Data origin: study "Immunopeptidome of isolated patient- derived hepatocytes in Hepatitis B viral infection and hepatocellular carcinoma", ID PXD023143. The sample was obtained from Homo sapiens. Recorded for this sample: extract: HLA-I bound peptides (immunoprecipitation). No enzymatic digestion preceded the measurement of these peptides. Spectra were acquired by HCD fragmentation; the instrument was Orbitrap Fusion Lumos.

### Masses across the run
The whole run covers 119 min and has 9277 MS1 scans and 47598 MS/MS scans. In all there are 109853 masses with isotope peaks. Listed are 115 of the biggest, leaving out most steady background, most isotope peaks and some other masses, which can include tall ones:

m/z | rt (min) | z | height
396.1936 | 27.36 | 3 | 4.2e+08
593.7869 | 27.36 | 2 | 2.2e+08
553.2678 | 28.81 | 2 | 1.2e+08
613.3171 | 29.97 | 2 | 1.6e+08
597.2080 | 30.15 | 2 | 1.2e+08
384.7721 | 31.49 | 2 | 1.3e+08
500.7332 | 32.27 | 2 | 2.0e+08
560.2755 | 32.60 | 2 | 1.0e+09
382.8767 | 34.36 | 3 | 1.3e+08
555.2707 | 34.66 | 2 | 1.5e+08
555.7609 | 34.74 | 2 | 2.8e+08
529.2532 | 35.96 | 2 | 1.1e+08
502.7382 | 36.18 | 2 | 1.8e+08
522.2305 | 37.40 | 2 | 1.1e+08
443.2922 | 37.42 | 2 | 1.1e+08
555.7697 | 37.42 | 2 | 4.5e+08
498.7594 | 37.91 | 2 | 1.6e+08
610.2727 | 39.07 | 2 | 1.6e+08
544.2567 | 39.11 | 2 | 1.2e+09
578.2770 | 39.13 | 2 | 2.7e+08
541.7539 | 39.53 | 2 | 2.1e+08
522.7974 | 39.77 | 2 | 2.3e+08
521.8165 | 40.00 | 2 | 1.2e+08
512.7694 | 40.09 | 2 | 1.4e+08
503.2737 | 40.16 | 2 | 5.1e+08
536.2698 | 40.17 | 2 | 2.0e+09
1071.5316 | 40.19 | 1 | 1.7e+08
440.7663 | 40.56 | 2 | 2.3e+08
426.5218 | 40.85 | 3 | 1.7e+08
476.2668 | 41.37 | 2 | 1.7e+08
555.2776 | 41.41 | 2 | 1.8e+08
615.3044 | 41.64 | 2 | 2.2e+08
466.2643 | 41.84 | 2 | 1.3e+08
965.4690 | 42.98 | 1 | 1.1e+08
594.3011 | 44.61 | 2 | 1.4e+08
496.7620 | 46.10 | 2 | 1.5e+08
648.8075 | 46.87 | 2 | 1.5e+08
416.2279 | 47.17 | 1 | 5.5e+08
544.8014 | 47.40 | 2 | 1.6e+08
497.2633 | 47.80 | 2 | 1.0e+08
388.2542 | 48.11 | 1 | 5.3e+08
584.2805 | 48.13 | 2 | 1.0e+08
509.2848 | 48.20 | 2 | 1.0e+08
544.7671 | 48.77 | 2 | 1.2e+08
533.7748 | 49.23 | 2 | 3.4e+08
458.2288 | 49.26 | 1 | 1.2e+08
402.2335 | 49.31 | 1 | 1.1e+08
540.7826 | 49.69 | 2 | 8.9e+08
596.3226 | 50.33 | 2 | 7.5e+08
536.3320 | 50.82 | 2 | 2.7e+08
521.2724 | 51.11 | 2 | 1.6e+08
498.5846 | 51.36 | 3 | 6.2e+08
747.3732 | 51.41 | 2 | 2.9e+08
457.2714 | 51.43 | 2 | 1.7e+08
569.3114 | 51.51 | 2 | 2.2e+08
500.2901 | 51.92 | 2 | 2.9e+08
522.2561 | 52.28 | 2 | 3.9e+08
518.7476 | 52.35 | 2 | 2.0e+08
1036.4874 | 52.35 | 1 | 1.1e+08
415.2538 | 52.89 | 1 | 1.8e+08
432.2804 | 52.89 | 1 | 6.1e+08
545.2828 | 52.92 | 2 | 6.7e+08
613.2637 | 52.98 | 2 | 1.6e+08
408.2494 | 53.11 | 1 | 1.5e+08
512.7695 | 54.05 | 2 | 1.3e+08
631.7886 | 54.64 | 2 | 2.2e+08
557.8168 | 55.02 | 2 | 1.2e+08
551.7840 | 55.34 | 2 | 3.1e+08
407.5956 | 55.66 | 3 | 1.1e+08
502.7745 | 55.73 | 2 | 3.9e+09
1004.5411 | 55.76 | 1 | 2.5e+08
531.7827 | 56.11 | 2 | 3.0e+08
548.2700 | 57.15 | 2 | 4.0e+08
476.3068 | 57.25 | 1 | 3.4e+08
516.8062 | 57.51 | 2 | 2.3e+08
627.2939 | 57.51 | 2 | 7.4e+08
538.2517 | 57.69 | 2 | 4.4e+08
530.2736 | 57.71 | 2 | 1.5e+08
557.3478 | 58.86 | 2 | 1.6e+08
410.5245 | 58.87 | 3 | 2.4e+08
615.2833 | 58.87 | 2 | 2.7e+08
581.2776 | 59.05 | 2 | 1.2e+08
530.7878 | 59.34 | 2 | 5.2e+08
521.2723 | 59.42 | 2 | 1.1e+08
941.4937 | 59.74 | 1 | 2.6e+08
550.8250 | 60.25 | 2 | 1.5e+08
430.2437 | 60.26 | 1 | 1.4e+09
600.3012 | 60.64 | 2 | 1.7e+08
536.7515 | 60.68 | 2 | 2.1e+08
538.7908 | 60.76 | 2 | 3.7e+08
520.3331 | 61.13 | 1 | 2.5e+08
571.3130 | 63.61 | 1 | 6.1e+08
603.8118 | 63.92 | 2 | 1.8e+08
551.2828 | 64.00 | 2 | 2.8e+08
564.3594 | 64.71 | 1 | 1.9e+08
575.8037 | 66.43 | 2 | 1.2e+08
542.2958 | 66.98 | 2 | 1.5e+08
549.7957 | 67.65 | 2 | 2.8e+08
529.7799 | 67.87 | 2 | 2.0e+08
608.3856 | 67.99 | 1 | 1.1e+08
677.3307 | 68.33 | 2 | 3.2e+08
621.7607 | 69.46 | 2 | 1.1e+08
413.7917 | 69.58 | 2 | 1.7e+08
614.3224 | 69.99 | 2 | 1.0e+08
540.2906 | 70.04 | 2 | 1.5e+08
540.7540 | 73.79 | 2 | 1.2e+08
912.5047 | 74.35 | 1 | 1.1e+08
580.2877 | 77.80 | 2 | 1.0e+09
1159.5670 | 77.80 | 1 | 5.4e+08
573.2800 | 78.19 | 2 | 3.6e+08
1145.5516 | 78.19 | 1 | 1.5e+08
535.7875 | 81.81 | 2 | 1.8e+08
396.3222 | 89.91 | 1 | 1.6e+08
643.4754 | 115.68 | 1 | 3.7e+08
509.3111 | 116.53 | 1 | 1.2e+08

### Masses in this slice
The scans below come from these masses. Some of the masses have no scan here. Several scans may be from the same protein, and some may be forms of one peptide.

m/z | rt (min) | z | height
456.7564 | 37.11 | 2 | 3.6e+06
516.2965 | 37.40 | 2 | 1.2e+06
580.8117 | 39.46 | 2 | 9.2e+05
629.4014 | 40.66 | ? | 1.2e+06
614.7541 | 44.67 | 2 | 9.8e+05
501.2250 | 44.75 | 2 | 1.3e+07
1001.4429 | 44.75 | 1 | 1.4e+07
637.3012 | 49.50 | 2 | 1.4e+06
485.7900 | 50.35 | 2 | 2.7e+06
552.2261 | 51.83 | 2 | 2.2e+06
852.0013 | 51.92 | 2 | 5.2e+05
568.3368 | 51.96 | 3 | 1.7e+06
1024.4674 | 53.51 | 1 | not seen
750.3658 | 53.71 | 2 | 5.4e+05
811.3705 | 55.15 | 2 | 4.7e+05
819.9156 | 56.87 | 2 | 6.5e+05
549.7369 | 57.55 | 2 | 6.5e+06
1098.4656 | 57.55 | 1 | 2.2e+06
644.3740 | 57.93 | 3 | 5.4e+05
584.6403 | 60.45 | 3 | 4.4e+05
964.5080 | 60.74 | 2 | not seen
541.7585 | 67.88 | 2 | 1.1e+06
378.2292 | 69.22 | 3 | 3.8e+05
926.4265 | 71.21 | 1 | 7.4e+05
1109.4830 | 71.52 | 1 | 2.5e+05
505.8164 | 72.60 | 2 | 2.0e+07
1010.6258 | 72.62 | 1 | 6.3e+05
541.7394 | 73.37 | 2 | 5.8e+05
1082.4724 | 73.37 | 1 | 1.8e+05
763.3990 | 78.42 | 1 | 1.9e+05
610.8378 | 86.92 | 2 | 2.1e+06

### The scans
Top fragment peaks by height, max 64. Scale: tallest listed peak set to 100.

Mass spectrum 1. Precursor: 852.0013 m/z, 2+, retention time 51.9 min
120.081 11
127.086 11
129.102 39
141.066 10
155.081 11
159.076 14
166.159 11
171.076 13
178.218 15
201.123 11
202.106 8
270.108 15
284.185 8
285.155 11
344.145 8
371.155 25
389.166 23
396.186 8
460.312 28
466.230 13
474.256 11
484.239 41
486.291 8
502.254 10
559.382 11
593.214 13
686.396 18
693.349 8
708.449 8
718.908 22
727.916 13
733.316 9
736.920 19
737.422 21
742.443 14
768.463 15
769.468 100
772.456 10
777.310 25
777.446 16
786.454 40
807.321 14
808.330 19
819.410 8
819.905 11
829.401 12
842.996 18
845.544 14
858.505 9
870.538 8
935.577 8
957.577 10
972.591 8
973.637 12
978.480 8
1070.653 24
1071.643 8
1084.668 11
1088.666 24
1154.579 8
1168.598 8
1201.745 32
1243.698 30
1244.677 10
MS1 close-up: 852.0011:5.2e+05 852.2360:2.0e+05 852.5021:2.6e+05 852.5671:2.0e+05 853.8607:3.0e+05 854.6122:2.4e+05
Explained peaks:
141.066 b2-H2O+
159.076 b2+
201.123 internal TV
270.108 b3-H2O+
371.155 b4-H2O+
389.166 b4+
460.312 y4+
474.256 a5+
484.239 b5-H2O+
502.254 b5+
559.382 y5+
686.396 b13++
708.449 y13++
727.916 b14-H2O++
736.920 b14++
737.422 b14++ 13C
777.446 b15-H2O++
786.454 b15++
842.996 prec-H2O++
845.544 y8+
973.637 y9+
1070.653 y10-H2O+
1071.643 y10-NH3+
1088.666 y10+
1201.745 y11+
1243.698 b12+
Call: GTETIIDKSKAVKTVL
Estimated confidence: near certain, 99%
From: Hydroxymethylglutaryl-CoA synthase, mitochondrial (HMGCS2, P54868)

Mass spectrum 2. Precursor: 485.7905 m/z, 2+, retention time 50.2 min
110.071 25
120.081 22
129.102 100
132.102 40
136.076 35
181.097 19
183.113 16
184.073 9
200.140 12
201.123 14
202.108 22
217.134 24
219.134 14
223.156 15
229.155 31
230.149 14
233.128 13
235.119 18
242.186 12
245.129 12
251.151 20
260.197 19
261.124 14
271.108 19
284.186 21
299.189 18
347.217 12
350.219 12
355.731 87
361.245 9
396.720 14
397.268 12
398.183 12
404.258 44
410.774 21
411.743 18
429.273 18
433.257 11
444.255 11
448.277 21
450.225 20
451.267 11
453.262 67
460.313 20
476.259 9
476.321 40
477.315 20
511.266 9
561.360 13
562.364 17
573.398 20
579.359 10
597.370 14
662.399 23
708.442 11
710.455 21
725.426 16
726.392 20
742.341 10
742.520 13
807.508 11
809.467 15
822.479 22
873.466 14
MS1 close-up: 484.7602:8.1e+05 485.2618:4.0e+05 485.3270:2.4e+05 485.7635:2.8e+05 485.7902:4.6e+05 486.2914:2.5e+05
Explained peaks:
110.071 immonium H
132.102 y1+
136.076 immonium Y
233.128 a2+
242.186 y2-H2O+
260.197 y2+
261.124 b2+
347.217 y6-NH3++
350.219 internal HIV
355.731 y6++
361.245 y3+
398.183 b3+
404.258 y7++
451.267 internal HIVT
460.313 y4+
511.266 b4+
573.398 y5+
710.455 y6+
807.508 y7+
Call: YPHIVTKL
Estimated confidence: near certain, 99%
From: Arylsulfatase B (ARSB, P15848)

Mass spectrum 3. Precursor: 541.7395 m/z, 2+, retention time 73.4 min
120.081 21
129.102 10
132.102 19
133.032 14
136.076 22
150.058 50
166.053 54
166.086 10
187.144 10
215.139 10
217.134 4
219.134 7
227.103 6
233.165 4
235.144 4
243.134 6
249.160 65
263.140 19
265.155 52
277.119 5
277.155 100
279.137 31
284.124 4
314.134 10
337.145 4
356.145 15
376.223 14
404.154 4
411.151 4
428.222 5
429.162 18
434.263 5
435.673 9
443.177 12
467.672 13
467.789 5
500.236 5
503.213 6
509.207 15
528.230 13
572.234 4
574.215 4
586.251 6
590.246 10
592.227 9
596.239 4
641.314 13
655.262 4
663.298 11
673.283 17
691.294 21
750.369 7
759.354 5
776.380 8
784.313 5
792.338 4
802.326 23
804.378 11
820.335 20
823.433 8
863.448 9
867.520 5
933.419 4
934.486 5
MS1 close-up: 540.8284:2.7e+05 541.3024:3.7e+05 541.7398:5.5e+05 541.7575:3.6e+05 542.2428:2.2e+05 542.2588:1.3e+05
Explained peaks:
120.081 immonium F
150.058 y1+
263.140 y2+
314.134 b3+
356.145 internal PEE
443.177 b4+
503.213 internal PEEF
572.234 b5-H2O+
590.246 b5+
663.298 a6+
673.283 b6-H2O+
691.294 b6+
792.338 a7+
802.326 b7-H2O+
820.335 b7+
933.419 b8+
Call: SPEEFTEIM
Estimated confidence: near certain, 99%
From: Hydroxymethylglutaryl-CoA synthase, mitochondrial (HMGCS2, P54868)

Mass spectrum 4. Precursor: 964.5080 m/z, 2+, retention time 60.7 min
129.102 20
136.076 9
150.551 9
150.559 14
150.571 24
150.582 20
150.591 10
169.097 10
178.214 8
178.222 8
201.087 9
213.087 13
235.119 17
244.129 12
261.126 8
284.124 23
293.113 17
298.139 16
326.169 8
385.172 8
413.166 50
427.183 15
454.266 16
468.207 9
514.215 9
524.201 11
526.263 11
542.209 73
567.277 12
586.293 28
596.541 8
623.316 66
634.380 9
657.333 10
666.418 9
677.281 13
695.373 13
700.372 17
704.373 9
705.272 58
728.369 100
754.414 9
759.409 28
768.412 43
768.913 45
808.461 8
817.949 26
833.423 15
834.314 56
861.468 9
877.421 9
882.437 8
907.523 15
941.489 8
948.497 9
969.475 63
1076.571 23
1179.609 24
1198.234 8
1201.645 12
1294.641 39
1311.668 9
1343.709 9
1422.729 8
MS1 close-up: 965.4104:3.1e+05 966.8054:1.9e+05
Explained peaks:
326.169 internal PLD
454.266 internal PLDK
567.277 internal PGSPLD
586.293 b5+
634.380 y6+
657.333 b6+
666.418 internal PLDKLV
700.372 a7+
728.369 b7+
759.409 b15-H2O++
768.412 b15++
768.913 b15++ 13C
817.949 b16++
861.468 b17++
882.437 b9+
969.475 b10+
1179.609 b12+
1294.641 b13+
1422.729 b14+
Call: RVSQDAAPGSPLDKLVSST
Estimated confidence: near certain, 99%
From: Hydroxymethylglutaryl-CoA synthase, mitochondrial (HMGCS2, P54868)

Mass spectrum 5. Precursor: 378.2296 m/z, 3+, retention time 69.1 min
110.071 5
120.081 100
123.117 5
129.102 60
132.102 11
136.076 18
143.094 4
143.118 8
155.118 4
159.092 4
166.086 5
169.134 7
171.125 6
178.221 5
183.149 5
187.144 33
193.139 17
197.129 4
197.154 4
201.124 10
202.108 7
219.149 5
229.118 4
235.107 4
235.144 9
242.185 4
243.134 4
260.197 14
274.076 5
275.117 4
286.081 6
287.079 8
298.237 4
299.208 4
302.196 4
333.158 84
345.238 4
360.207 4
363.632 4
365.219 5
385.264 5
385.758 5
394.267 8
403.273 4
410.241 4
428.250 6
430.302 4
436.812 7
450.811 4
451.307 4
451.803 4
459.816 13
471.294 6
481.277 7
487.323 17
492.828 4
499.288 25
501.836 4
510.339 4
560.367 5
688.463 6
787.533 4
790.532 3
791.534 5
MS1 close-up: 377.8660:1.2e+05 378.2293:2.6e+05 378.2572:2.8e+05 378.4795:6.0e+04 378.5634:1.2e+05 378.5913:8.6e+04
Explained peaks:
120.081 immonium F
132.102 y1+
187.144 y3++
242.185 y2-H2O+
260.197 y2+
299.208 b3+
333.158 internal AFGG
410.241 b4-H2O+
428.250 b4+
430.302 y4+
471.294 a5+
481.277 b5-H2O+
487.323 y5+
499.288 b5+
Call: KGLEAFGGLKL
Estimated confidence: near certain, 99%
From: Hydroxymethylglutaryl-CoA synthase, mitochondrial (HMGCS2, P54868)

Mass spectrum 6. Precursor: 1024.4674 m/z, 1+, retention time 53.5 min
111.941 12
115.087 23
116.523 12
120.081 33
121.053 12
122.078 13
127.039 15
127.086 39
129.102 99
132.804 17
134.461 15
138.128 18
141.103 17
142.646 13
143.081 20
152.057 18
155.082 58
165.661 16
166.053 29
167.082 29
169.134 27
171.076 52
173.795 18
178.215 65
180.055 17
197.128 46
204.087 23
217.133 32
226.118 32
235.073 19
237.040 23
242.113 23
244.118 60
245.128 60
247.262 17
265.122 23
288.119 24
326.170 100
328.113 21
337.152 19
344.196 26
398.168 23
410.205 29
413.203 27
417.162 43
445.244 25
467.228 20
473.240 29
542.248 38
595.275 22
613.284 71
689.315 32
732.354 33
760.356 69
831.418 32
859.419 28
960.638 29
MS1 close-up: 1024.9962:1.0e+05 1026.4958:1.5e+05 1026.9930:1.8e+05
Explained peaks:
120.081 immonium F
166.053 y1+
217.133 a2+
245.128 b2+
265.122 y2+
288.119 internal SEA
326.170 internal PVE
344.196 b3+
413.203 internal PVES
417.162 internal ESEA
445.244 a4+
473.240 b4+
542.248 internal PVESE
613.284 internal PVESEA
689.315 b6+
732.354 a7+
760.356 b7+
859.419 b8+
Call: FPVESEAVM[Oxidation]
Estimated confidence: near certain, 99%
From: Steroid receptor RNA activator 1 (SRA1, Q9HD15)

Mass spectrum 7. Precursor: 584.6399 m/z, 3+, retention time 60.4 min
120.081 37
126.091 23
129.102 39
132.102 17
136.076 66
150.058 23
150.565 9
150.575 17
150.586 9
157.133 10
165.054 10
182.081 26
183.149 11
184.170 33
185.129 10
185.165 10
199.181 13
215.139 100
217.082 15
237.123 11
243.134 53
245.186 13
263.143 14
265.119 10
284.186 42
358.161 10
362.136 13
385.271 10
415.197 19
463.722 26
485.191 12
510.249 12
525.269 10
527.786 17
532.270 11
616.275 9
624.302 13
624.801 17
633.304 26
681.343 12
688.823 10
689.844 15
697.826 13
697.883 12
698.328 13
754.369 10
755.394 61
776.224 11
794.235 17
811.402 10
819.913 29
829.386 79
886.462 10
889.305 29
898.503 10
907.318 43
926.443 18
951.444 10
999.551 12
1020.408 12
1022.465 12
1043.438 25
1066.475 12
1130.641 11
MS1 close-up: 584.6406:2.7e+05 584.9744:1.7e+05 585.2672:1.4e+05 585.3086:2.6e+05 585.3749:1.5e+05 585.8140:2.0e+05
Explained peaks:
132.102 y1+
136.076 immonium Y
215.139 a2+
243.134 b2+
245.186 y2+
358.161 b3+
697.883 y12++
754.369 b13++
755.394 y13++
811.402 y14-NH3++
819.913 y14++
1130.641 y10+
Call: LEDTYTNKDLDKALL
Estimated confidence: very likely, 90%
From: Hydroxymethylglutaryl-CoA synthase, mitochondrial (HMGCS2, P54868)

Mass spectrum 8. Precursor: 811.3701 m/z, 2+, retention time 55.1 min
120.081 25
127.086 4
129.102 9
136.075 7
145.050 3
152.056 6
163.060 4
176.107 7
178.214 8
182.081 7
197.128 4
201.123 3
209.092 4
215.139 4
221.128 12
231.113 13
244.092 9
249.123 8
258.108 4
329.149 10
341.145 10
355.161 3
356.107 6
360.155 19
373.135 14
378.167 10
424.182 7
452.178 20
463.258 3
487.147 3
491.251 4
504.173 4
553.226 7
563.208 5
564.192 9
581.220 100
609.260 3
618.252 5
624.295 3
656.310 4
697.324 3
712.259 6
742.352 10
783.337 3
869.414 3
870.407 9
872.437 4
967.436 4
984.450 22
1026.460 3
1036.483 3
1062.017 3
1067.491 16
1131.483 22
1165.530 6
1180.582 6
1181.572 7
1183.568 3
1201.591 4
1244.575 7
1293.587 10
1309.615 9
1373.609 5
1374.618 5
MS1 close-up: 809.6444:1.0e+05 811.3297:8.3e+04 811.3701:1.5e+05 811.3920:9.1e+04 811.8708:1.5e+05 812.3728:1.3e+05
Explained peaks:
120.081 immonium F
136.075 immonium Y
182.081 y1+
221.128 a2+
231.113 b2-H2O+
249.123 b2+
329.149 y2+
360.155 b3-H2O+
378.167 b3+
463.258 a4+
491.251 b4+
742.352 y5+
870.407 y6+
967.436 y7-NH3+
984.450 y7+
1036.483 b8+
1067.491 y8-CH4SO+
1131.483 y8+
1165.530 b9+
1244.575 y9+
1293.587 b10+
1309.615 y10-CH4SO+
1373.609 y10+
1374.618 y10+ 13C
Call: FTEIM[Oxidation]NQREQFY
Estimated confidence: near certain, 99%
From: Hydroxymethylglutaryl-CoA synthase, mitochondrial (HMGCS2, P54868)

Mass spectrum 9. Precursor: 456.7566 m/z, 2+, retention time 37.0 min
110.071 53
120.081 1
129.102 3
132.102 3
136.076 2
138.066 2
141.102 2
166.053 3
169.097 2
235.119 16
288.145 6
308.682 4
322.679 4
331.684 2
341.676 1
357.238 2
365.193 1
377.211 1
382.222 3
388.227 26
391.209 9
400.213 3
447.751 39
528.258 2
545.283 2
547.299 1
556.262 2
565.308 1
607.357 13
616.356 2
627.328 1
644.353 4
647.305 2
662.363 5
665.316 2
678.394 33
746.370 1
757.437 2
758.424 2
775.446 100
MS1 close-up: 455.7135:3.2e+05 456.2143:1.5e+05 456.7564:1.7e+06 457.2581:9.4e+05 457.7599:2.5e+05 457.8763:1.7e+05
Explained peaks:
110.071 immonium H
132.102 y1+
136.076 immonium Y
141.102 internal PA-CO
169.097 internal PA
235.119 b2+
288.145 b3-H2O+
341.676 b6++
382.222 internal PAGR
388.227 y7++
391.209 b7++
447.751 prec-H2O++
545.283 internal PAGRY
607.357 y5+
644.353 internal PAGRYV
665.316 b6-NH3+
678.394 y6+
758.424 y7-NH3+
775.446 y7+
Call: HPAGRYVL
Estimated confidence: near certain, 99%
From: Tyrosine-protein kinase receptor UFO (AXL, P30530)

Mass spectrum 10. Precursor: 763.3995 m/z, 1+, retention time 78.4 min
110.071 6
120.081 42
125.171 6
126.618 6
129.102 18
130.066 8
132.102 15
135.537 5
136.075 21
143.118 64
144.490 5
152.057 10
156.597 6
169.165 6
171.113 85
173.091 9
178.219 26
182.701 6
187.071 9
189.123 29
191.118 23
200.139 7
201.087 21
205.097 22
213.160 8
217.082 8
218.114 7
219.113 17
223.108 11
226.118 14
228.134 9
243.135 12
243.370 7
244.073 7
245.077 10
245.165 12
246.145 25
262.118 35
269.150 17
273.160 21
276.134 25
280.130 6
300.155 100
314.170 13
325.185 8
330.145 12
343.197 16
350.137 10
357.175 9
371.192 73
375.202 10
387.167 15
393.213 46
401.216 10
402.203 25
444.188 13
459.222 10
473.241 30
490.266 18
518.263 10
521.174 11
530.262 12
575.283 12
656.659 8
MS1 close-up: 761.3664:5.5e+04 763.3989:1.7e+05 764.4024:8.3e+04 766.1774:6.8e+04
Explained peaks:
120.081 immonium F
132.102 y1+
143.118 a2+
171.113 b2+
173.091 internal EA-CO
189.123 y2+
191.118 internal AF-CO
201.087 internal EA
205.097 internal FG
219.113 internal AF
228.134 y3-H2O+
243.135 internal LE
246.145 y3+
262.118 internal FGG
276.134 internal AFG
300.155 b3+
314.170 internal LEA
343.197 a4+
371.192 b4+
375.202 y4-H2O+
393.213 y4+
490.266 a5+
518.263 b5+
575.283 b6+
Call: GLEAFGGL
Estimated confidence: near certain, 99%
From: Hydroxymethylglutaryl-CoA synthase, mitochondrial (HMGCS2, P54868)

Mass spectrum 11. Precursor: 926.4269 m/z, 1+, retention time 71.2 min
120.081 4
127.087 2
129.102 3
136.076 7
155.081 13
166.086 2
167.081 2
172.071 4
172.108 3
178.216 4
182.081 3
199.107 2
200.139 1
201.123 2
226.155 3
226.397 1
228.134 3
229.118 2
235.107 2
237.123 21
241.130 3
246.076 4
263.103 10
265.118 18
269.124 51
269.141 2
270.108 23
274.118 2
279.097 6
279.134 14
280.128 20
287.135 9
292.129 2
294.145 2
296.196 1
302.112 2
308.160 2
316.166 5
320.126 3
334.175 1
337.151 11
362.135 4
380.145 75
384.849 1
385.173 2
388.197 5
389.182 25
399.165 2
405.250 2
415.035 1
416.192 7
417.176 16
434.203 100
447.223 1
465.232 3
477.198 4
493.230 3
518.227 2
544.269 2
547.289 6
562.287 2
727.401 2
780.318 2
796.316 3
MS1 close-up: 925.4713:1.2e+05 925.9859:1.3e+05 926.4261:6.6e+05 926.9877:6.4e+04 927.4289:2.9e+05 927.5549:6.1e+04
Explained peaks:
120.081 immonium F
127.087 internal PG-CO
136.076 immonium Y
155.081 internal PG
166.086 y1+
172.071 internal GN
201.123 internal DL-CO
229.118 internal DL
237.123 a2+
265.118 b2+
269.124 internal PGN
279.097 internal YD
280.128 y2+
337.151 y3+
380.145 b3+
416.192 y4-H2O+
417.176 y4-NH3+
434.203 y4+
465.232 a4+
493.230 b4+
547.289 y5+
Call: TYDLPGNF
Estimated confidence: near certain, 99%
From: E3 UFM1-protein ligase 1 (UFL1, O94874)

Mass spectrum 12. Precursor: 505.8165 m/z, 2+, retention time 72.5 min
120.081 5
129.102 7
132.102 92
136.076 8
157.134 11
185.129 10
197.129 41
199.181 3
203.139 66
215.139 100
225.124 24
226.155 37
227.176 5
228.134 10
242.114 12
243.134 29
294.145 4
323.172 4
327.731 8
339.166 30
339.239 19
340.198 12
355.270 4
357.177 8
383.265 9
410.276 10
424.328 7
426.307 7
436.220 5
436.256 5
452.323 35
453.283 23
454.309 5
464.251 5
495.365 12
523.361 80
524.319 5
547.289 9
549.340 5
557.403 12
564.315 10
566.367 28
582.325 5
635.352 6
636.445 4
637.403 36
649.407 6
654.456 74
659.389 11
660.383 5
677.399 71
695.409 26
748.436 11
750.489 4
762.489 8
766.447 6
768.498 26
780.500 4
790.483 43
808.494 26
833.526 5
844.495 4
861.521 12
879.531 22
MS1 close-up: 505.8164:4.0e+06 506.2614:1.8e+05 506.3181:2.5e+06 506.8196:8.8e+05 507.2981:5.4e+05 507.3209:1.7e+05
Explained peaks:
132.102 y1+
185.129 y2-H2O+
199.181 internal IL-CO
203.139 y2+
215.139 a2+
225.124 b2-H2O+
226.155 internal PK
227.176 internal IL
228.134 internal LN
243.134 b2+
327.731 y6++
339.166 b3-H2O+
339.239 internal PKI
340.198 internal NPK
355.270 internal KIL
357.177 b3+
426.307 internal KILA
436.220 b4-H2O+
452.323 internal PKIL
453.283 internal LNPK
523.361 internal PKILA
557.403 y5+
564.315 b5-H2O+
582.325 b5+
654.456 y6+
677.399 b6-H2O+
695.409 b6+
768.498 y7+
780.500 a7+
790.483 b7-H2O+
808.494 b7+
861.521 b8-H2O+
879.531 b8+
Call: ELNPKILAL
Estimated confidence: near certain, 99%
From: Hypoxia-inducible factor 1-alpha (HIF1A, Q16665)

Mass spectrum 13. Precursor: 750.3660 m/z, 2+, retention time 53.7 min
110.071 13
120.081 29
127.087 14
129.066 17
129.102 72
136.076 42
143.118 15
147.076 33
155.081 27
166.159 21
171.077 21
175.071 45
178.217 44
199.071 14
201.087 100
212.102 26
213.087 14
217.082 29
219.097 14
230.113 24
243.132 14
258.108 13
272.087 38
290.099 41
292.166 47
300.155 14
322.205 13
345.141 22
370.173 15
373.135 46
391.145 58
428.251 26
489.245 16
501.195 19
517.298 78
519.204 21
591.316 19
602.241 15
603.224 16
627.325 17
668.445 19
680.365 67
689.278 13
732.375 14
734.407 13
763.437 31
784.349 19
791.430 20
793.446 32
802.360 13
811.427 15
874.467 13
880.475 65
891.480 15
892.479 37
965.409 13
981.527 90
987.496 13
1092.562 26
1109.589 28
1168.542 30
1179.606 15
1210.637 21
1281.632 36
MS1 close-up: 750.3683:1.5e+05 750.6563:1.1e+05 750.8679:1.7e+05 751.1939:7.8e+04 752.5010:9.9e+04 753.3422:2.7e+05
Explained peaks:
136.076 immonium Y
147.076 a2+
175.071 b2+
199.071 internal DT-H2O
201.087 y2-H2O+
212.102 internal TQ-H2O
217.082 internal DT
219.097 y2+
230.113 internal TQ
243.132 internal LE
272.087 b3-H2O+
290.099 b3+
292.166 internal YK
300.155 internal GLE
345.141 internal DTQ
373.135 b4-H2O+
391.145 b4+
428.251 internal KGLE
501.195 b5-H2O+
517.298 y5+
519.204 b5+
602.241 b6-H2O+
603.224 b6-NH3+
680.365 y6+
689.278 b7-H2O+
793.446 y7+
802.360 b8-H2O+
880.475 y8+
981.527 y9+
1092.562 y10-NH3+
1109.589 y10+
1168.542 b11+
1210.637 y11+
1281.632 b12+
Call: SSDTQTSLYKGLEA
Estimated confidence: near certain, 99%
From: Hydroxymethylglutaryl-CoA synthase, mitochondrial (HMGCS2, P54868)

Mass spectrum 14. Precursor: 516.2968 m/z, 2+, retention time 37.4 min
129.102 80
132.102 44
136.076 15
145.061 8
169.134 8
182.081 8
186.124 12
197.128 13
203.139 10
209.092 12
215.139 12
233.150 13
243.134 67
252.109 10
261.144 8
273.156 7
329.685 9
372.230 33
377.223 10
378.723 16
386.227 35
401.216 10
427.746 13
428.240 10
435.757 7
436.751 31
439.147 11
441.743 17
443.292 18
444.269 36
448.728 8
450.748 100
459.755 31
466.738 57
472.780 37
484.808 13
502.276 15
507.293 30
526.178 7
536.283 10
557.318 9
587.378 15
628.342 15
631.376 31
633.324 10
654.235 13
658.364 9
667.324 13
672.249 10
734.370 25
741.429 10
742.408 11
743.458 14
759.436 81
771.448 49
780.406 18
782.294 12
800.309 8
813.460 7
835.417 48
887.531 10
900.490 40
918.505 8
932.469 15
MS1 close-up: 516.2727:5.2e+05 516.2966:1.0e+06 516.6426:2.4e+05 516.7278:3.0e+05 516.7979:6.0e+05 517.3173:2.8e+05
Explained peaks:
132.102 y1+
145.061 b2+
186.124 internal GK
197.128 internal TL-H2O
215.139 internal TL
243.134 y2-H2O+
261.144 y2+
273.156 b3+
329.685 b6++
377.223 b7-H2O++
386.227 b7++
401.216 b4+
435.757 y7-NH3++
441.743 b8-H2O++
444.269 y7++
450.748 b8++
472.780 y8++
507.293 prec-H2O++
557.318 b5+
631.376 y5+
658.364 b6+
741.429 y6-H2O+
742.408 y6-NH3+
743.458 a7+
759.436 y6+
771.448 b7+
887.531 y7+
900.490 b8+
Call: SGKQRTLEL
Estimated confidence: near certain, 99%
From: FYVE, RhoGEF and PH domain-containing protein 2 (FGD2, Q7Z6J4)

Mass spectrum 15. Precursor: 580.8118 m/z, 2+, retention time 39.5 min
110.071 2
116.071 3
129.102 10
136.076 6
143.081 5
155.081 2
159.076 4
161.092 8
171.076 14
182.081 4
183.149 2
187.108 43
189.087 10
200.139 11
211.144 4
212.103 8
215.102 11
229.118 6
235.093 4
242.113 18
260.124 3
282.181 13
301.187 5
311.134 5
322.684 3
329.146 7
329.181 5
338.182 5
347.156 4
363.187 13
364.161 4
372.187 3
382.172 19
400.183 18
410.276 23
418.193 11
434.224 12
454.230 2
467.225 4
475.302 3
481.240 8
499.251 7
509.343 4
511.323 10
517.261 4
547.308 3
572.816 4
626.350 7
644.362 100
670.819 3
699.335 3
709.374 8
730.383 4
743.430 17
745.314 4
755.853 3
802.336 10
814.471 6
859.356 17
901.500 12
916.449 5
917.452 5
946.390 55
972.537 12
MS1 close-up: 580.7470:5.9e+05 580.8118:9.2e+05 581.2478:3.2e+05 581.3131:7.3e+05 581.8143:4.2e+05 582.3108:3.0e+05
Explained peaks:
159.076 internal AS
161.092 a2+
171.076 b2-H2O+
183.149 internal PL-CO
189.087 b2+
200.139 internal AK
211.144 internal PL
235.093 y2+
242.113 b3-H2O+
260.124 b3+
282.181 internal PLA
301.187 internal AKT
322.684 y6++
329.146 b4-H2O+
329.181 internal ASAV
347.156 b4+
363.187 y3+
400.183 b5-H2O+
410.276 internal PLAK
418.193 b5+
434.224 y4+
499.251 b6-H2O+
511.323 internal PLAKT
517.261 b6+
547.308 y5+
626.350 y6-H2O+
644.362 y6+
743.430 y7+
814.471 y8+
901.500 y9+
972.537 y10+
Call: STASAVPLAKTD
Estimated confidence: near certain, 99%
From: Hydroxymethylglutaryl-CoA synthase, mitochondrial (HMGCS2, P54868)

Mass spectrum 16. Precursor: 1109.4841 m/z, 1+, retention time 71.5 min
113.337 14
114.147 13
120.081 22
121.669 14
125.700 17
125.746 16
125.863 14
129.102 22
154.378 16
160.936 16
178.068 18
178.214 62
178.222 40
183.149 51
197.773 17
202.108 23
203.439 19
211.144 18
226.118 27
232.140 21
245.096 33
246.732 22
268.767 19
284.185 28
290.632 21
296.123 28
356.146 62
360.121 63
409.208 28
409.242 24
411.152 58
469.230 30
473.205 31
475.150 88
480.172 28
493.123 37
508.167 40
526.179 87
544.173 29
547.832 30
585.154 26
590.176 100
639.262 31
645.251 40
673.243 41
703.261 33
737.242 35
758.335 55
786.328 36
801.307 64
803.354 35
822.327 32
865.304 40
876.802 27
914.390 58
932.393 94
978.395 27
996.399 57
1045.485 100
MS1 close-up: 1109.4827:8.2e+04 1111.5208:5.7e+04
Explained peaks:
120.081 immonium F
183.149 a2+
211.144 b2+
409.208 b4-CH4SO+
473.205 b4+
639.262 b6-CH4SO+
703.261 b6+
786.328 b7-CH4SO+
914.390 b8-CH4SO+
978.395 b8+
996.399 y8+
1045.485 prec-CH4SO+
Call: IPM[Oxidation]DDDFQL
Estimated confidence: very likely, 90%
From: Hypoxia-inducible factor 1-alpha (HIF1A, Q16665)

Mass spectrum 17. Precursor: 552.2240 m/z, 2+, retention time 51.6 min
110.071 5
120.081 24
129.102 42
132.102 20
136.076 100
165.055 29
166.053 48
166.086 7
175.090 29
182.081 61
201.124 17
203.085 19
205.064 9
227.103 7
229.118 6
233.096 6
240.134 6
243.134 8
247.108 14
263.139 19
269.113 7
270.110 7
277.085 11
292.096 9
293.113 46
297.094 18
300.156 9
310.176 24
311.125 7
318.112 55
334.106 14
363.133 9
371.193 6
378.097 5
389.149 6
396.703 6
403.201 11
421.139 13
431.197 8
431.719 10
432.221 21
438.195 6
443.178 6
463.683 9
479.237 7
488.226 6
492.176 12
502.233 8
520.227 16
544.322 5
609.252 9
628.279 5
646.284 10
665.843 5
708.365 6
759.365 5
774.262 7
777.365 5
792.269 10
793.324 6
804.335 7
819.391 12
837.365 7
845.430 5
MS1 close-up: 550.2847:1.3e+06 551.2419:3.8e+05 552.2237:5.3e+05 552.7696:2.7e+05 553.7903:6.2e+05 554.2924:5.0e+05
Explained peaks:
136.076 immonium Y
175.090 a2+
182.081 y1+
203.085 b2+
292.096 internal SGM[Oxidation]
293.113 y2-H2O+
300.156 internal ADI
311.125 y2+
318.112 b3+
334.106 internal GM[Oxidation]E
363.133 internal ASGM[Oxidation]
371.193 internal ADIA
403.201 a4+
421.139 internal SGM[Oxidation]E
431.197 b4+
502.233 b5+
520.227 prec-CH4SO++
609.252 y6-CH4SO+
628.279 b7-H2O+
646.284 b7+
793.324 b8+
837.365 y8-CH4SO+
Call: MADIASGM[Oxidation]EY
Estimated confidence: near certain, 99%
From: Tyrosine-protein kinase receptor UFO (AXL, P30530)

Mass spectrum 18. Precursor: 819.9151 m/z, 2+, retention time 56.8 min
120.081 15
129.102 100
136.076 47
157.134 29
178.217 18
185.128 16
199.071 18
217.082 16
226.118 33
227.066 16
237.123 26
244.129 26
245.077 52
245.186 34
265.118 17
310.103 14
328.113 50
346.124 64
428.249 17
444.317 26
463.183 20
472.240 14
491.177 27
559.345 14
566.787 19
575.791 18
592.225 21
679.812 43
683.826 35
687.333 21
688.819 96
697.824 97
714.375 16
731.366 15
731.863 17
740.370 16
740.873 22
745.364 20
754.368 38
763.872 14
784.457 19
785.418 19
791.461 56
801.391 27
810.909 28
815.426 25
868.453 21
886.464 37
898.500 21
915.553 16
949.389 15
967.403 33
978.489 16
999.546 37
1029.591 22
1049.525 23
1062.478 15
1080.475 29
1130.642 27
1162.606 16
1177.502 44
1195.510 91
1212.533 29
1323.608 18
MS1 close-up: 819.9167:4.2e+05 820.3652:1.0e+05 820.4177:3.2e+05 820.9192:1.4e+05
Relative to scan 7, this peptide measures about 113.08 Da lighter. Shared peaks include scan 7's y2+ and y10+. Shifted by that mass, divided by the ion's charge: that scan's b3+ to 245.077 (b2+ here), b13++ to 697.824 (b12++ here).
Explained peaks:
136.076 immonium Y
157.134 internal AL-CO
185.128 internal AL
217.082 a2+
227.066 b2-H2O+
237.123 internal TY-CO
244.129 internal KD
245.077 b2+
245.186 y2+
265.118 internal TY
328.113 b3-H2O+
346.124 b3+
428.249 internal LDKA
444.317 y4+
472.240 internal KDLD
491.177 b4-H2O+
559.345 y5+
592.225 b5-H2O+
688.819 b12-H2O++
697.824 b12++
745.364 b13-H2O++
754.368 b13++
810.909 prec-H2O++
915.553 y8+
949.389 b8-H2O+
967.403 b8+
1029.591 y9+
1062.478 b9-H2O+
1080.475 b9+
1130.642 y10+
1177.502 b10-H2O+
1195.510 b10+
1323.608 b11+
Call: EDTYTNKDLDKALL
Estimated confidence: near certain, 99%
From: Hydroxymethylglutaryl-CoA synthase, mitochondrial (HMGCS2, P54868)

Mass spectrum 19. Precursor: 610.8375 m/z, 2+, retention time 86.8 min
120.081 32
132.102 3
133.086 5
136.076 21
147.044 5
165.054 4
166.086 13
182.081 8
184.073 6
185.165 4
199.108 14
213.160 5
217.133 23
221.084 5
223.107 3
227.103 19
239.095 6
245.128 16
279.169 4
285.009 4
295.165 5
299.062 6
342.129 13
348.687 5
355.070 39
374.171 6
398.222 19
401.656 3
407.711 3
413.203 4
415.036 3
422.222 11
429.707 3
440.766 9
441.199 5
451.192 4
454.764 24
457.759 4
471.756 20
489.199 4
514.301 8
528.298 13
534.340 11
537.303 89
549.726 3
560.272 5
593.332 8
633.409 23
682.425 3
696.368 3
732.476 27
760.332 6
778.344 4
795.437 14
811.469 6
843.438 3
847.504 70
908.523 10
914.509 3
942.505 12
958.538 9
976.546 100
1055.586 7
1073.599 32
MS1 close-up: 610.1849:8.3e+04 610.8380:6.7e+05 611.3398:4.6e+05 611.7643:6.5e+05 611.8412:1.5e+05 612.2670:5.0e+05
Explained peaks:
120.081 immonium F
166.086 y1+
185.165 internal VI-CO
199.108 internal PE-CO
213.160 internal VI
217.133 a2+
227.103 internal PE
245.128 b2+
279.169 y2+
342.129 internal PED
374.171 b3+
422.222 b7++
441.199 internal PEDV
471.756 b8++
489.199 b4+
528.298 b9++
534.340 y4+
537.303 y9++
633.409 y5+
696.368 internal PEDVVR
732.476 y6+
843.438 b7+
847.504 y7+
914.509 a8+
942.505 b8+
958.538 y8-H2O+
976.546 y8+
1055.586 b9+
1073.599 y9+
Call: FPEDVVRVIF
Estimated confidence: near certain, 99%
From: FYVE, RhoGEF and PH domain-containing protein 2 (FGD2, Q7Z6J4)

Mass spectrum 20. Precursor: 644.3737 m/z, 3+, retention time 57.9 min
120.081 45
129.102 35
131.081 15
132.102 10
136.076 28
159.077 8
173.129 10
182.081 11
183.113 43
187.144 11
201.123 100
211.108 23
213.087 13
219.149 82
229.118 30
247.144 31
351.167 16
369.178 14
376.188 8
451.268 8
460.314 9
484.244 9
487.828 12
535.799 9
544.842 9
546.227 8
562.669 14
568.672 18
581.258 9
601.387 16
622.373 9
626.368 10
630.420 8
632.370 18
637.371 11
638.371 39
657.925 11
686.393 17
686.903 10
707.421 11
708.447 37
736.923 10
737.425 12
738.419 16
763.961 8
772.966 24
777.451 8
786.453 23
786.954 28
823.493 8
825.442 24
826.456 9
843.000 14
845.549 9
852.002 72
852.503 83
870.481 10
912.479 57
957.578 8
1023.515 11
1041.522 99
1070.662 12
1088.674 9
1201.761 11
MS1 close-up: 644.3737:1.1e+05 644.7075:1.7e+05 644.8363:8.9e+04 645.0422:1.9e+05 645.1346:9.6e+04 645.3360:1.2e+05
Relative to scan 1, the neutral mass is about 228.11 Da heavier. Recurring here: scan 1's y4+, y8+, y10+, y11+ and y13++.
Explained peaks:
132.102 y1+
201.123 a2+
211.108 b2-H2O+
229.118 b2+
369.178 b4-H2O+
460.314 y4+
544.842 y10++
601.387 y11++
630.420 y6+
638.371 prec-H2O+++
657.925 y12++
708.447 y13++
763.961 y14-H2O++
772.966 y14++
823.493 y15++
825.442 b8-H2O+
843.000 y16-H2O++
845.549 y8+
852.002 y16++
852.503 y16++ 13C
1070.662 y10-H2O+
1088.674 y10+
1201.761 y11+
Call: EVGTETIIDKSKAVKTVL
Estimated confidence: near certain, 99%
From: Hydroxymethylglutaryl-CoA synthase, mitochondrial (HMGCS2, P54868)

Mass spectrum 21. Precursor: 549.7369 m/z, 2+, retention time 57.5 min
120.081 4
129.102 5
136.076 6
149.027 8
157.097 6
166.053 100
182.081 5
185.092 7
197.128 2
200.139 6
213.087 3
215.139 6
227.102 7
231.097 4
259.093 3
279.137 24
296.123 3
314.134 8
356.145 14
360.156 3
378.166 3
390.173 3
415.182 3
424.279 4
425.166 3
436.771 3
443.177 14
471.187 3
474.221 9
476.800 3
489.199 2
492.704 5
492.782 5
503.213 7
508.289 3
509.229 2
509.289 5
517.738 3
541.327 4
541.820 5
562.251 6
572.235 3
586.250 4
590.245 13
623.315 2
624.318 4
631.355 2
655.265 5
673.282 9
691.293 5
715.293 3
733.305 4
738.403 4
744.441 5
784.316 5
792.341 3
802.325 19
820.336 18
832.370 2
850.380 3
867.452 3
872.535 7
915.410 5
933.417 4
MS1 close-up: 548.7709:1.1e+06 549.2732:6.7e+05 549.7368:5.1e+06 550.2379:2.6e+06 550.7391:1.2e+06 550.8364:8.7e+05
Compared with scan 3, the neutral mass is about 15.99 Da heavier. Shared peaks include that scan's b3+, b4+, b5+, b6+, b7+ and b8+. Shifted by that mass: scan 3's y1+ to 166.053, y2+ to 279.137.
Explained peaks:
120.081 immonium F
157.097 a2+
166.053 y1+
185.092 b2+
213.087 internal TE-H2O
215.139 y2-CH4SO+
227.102 internal PE
231.097 internal TE
259.093 internal EE
279.137 y2+
296.123 b3-H2O+
314.134 b3+
356.145 internal PEE
360.156 internal EFT-H2O
378.166 internal EFT
390.173 y3-H2O+
415.182 a4+
425.166 b4-H2O+
443.177 b4+
503.213 internal PEEF
509.229 y4+
517.738 prec-CH4SO++
562.251 a5+
572.235 b5-H2O+
590.245 b5+
673.282 b6-H2O+
691.293 b6+
733.305 internal PEEFTE
792.341 a7+
802.325 b7-H2O+
820.336 b7+
850.380 y7-CH4SO+
915.410 b8-H2O+
933.417 b8+
Call: SPEEFTEIM[Oxidation]
Estimated confidence: near certain, 99%
From: Hydroxymethylglutaryl-CoA synthase, mitochondrial (HMGCS2, P54868)

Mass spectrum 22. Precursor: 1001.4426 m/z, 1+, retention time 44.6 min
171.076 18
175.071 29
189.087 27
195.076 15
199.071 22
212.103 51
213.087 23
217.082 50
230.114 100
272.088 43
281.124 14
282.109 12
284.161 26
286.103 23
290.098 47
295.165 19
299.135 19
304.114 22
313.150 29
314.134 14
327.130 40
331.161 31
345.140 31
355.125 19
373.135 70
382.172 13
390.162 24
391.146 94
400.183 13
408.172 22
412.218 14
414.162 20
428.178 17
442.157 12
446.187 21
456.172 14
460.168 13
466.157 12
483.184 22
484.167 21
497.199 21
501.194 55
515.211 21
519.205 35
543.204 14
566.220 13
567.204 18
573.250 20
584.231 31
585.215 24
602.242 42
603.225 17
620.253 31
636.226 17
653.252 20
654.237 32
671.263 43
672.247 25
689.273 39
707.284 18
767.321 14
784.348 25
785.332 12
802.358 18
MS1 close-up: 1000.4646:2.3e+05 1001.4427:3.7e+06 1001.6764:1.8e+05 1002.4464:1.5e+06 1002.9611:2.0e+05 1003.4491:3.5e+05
Relative to scan 13, this peptide measures about 498.28 Da lighter. Shared peaks include scan 13's b2+, b3+, b4+ and b5+. Moved by the same mass: that scan's y7+ to 295.165 (y2+ here).
Explained peaks:
175.071 b2+
286.103 internal SDT-H2O
290.098 b3+
295.165 y2+
304.114 internal SDT
313.150 internal TQT-H2O
327.130 internal DTQ-H2O
331.161 internal TQT
345.140 internal DTQ
373.135 b4-H2O+
391.146 b4+
446.187 internal DTQT
501.194 b5-H2O+
519.205 b5+
602.242 b6-H2O+
603.225 b6-NH3+
620.253 b6+
689.273 b7-H2O+
707.284 b7+
802.358 b8-H2O+
Call: SSDTQTSLY
Estimated confidence: near certain, 99%
From: Hydroxymethylglutaryl-CoA synthase, mitochondrial (HMGCS2, P54868)

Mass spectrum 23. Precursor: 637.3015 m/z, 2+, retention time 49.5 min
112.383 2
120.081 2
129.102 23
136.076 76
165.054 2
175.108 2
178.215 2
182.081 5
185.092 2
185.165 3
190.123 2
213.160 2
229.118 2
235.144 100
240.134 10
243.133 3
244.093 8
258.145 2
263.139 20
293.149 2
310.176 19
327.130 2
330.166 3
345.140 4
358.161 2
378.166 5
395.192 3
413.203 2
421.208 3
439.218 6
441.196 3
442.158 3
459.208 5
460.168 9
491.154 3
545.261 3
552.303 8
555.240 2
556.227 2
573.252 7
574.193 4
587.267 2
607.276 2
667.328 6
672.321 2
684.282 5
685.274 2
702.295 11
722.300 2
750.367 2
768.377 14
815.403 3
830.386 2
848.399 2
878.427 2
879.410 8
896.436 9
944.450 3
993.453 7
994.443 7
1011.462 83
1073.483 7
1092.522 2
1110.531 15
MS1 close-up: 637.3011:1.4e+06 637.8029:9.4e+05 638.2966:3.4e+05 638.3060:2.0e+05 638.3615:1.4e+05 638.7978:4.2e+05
Explained peaks:
136.076 immonium Y
182.081 y1+
229.118 internal DL
235.144 a2+
240.134 internal EK-H2O
243.133 internal LE
244.093 internal DQ
258.145 internal EK
263.139 b2+
293.149 y2-NH3+
310.176 y2+
327.130 internal DQT-H2O
330.166 internal TDL
345.140 internal DQT
358.161 internal DLE
378.166 b3+
421.208 y3-H2O+
439.218 y3+
459.208 internal TDLE
460.168 internal DQTD
552.303 y4+
607.276 b5+
667.328 y5+
722.300 b6+
750.367 y6-H2O+
768.377 y6+
878.427 y7-H2O+
879.410 y7-NH3+
896.436 y7+
993.453 y8-H2O+
994.443 y8-NH3+
1011.462 y8+
1092.522 b9+
1110.531 y9+
Call: YVDQTDLEKY
Estimated confidence: near certain, 99%
From: Hydroxymethylglutaryl-CoA synthase, mitochondrial (HMGCS2, P54868)

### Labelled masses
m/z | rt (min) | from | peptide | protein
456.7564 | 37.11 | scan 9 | HPAGRYVL | AXL
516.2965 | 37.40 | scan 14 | SGKQRTLEL | FGD2
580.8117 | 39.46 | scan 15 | STASAVPLAKTD | HMGCS2
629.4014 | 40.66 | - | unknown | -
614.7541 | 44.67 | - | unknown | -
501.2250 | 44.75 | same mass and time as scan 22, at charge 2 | SSDTQTSLY | HMGCS2
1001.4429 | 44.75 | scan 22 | SSDTQTSLY | HMGCS2
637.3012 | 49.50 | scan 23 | YVDQTDLEKY | HMGCS2
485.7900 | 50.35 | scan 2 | YPHIVTKL | ARSB
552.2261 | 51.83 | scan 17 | MADIASGM[Oxidation]EY | AXL
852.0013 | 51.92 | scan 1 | GTETIIDKSKAVKTVL | HMGCS2
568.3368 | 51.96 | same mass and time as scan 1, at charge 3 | GTETIIDKSKAVKTVL | HMGCS2
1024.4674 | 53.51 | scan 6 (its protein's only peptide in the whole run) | FPVESEAVM[Oxidation] | SRA1 (rests on one peptide)
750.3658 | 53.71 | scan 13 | SSDTQTSLYKGLEA | HMGCS2
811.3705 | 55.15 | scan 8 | FTEIM[Oxidation]NQREQFY | HMGCS2
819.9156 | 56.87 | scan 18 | EDTYTNKDLDKALL | HMGCS2
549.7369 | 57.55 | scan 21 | SPEEFTEIM[Oxidation] | HMGCS2
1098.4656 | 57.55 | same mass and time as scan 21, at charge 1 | SPEEFTEIM[Oxidation] | HMGCS2
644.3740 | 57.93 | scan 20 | EVGTETIIDKSKAVKTVL | HMGCS2
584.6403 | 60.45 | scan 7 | LEDTYTNKDLDKALL | HMGCS2
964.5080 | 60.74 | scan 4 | RVSQDAAPGSPLDKLVSST | HMGCS2
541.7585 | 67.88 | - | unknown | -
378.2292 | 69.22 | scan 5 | KGLEAFGGLKL | HMGCS2
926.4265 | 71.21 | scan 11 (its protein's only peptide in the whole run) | TYDLPGNF | UFL1 (rests on one peptide)
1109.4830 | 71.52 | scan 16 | IPM[Oxidation]DDDFQL | HIF1A
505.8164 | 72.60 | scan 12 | ELNPKILAL | HIF1A
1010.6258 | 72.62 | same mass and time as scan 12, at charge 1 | ELNPKILAL | HIF1A
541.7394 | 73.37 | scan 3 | SPEEFTEIM | HMGCS2
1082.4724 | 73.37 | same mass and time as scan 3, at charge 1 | SPEEFTEIM | HMGCS2
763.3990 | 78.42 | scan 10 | GLEAFGGL | HMGCS2
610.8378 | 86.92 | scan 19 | FPEDVVRVIF | FGD2

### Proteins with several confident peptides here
- Scans 1, 3, 4, 5, 7, 8, 10, 13, 15, 18, 20, 21, 22 and 23: 13 peptides of Hydroxymethylglutaryl-CoA synthase, mitochondrial (HMGCS2, P54868). These scans cover residues 37-48, 67-76, 128-145, 324-357, 424-442 and 456-471 of its 508 residues.
- Scans 9 and 17: 2 peptides of Tyrosine-protein kinase receptor UFO (AXL, P30530). These scans cover residues 653-662 and 861-868 of its 894 residues.
- Scans 12 and 16: 2 peptides of Hypoxia-inducible factor 1-alpha (HIF1A, Q16665). These scans cover residues 566-574 and 705-713 of its 826 residues.
- Scans 14 and 19: 2 peptides of FYVE, RhoGEF and PH domain-containing protein 2 (FGD2, Q7Z6J4). These scans cover residues 142-151 and 390-398 of its 655 residues.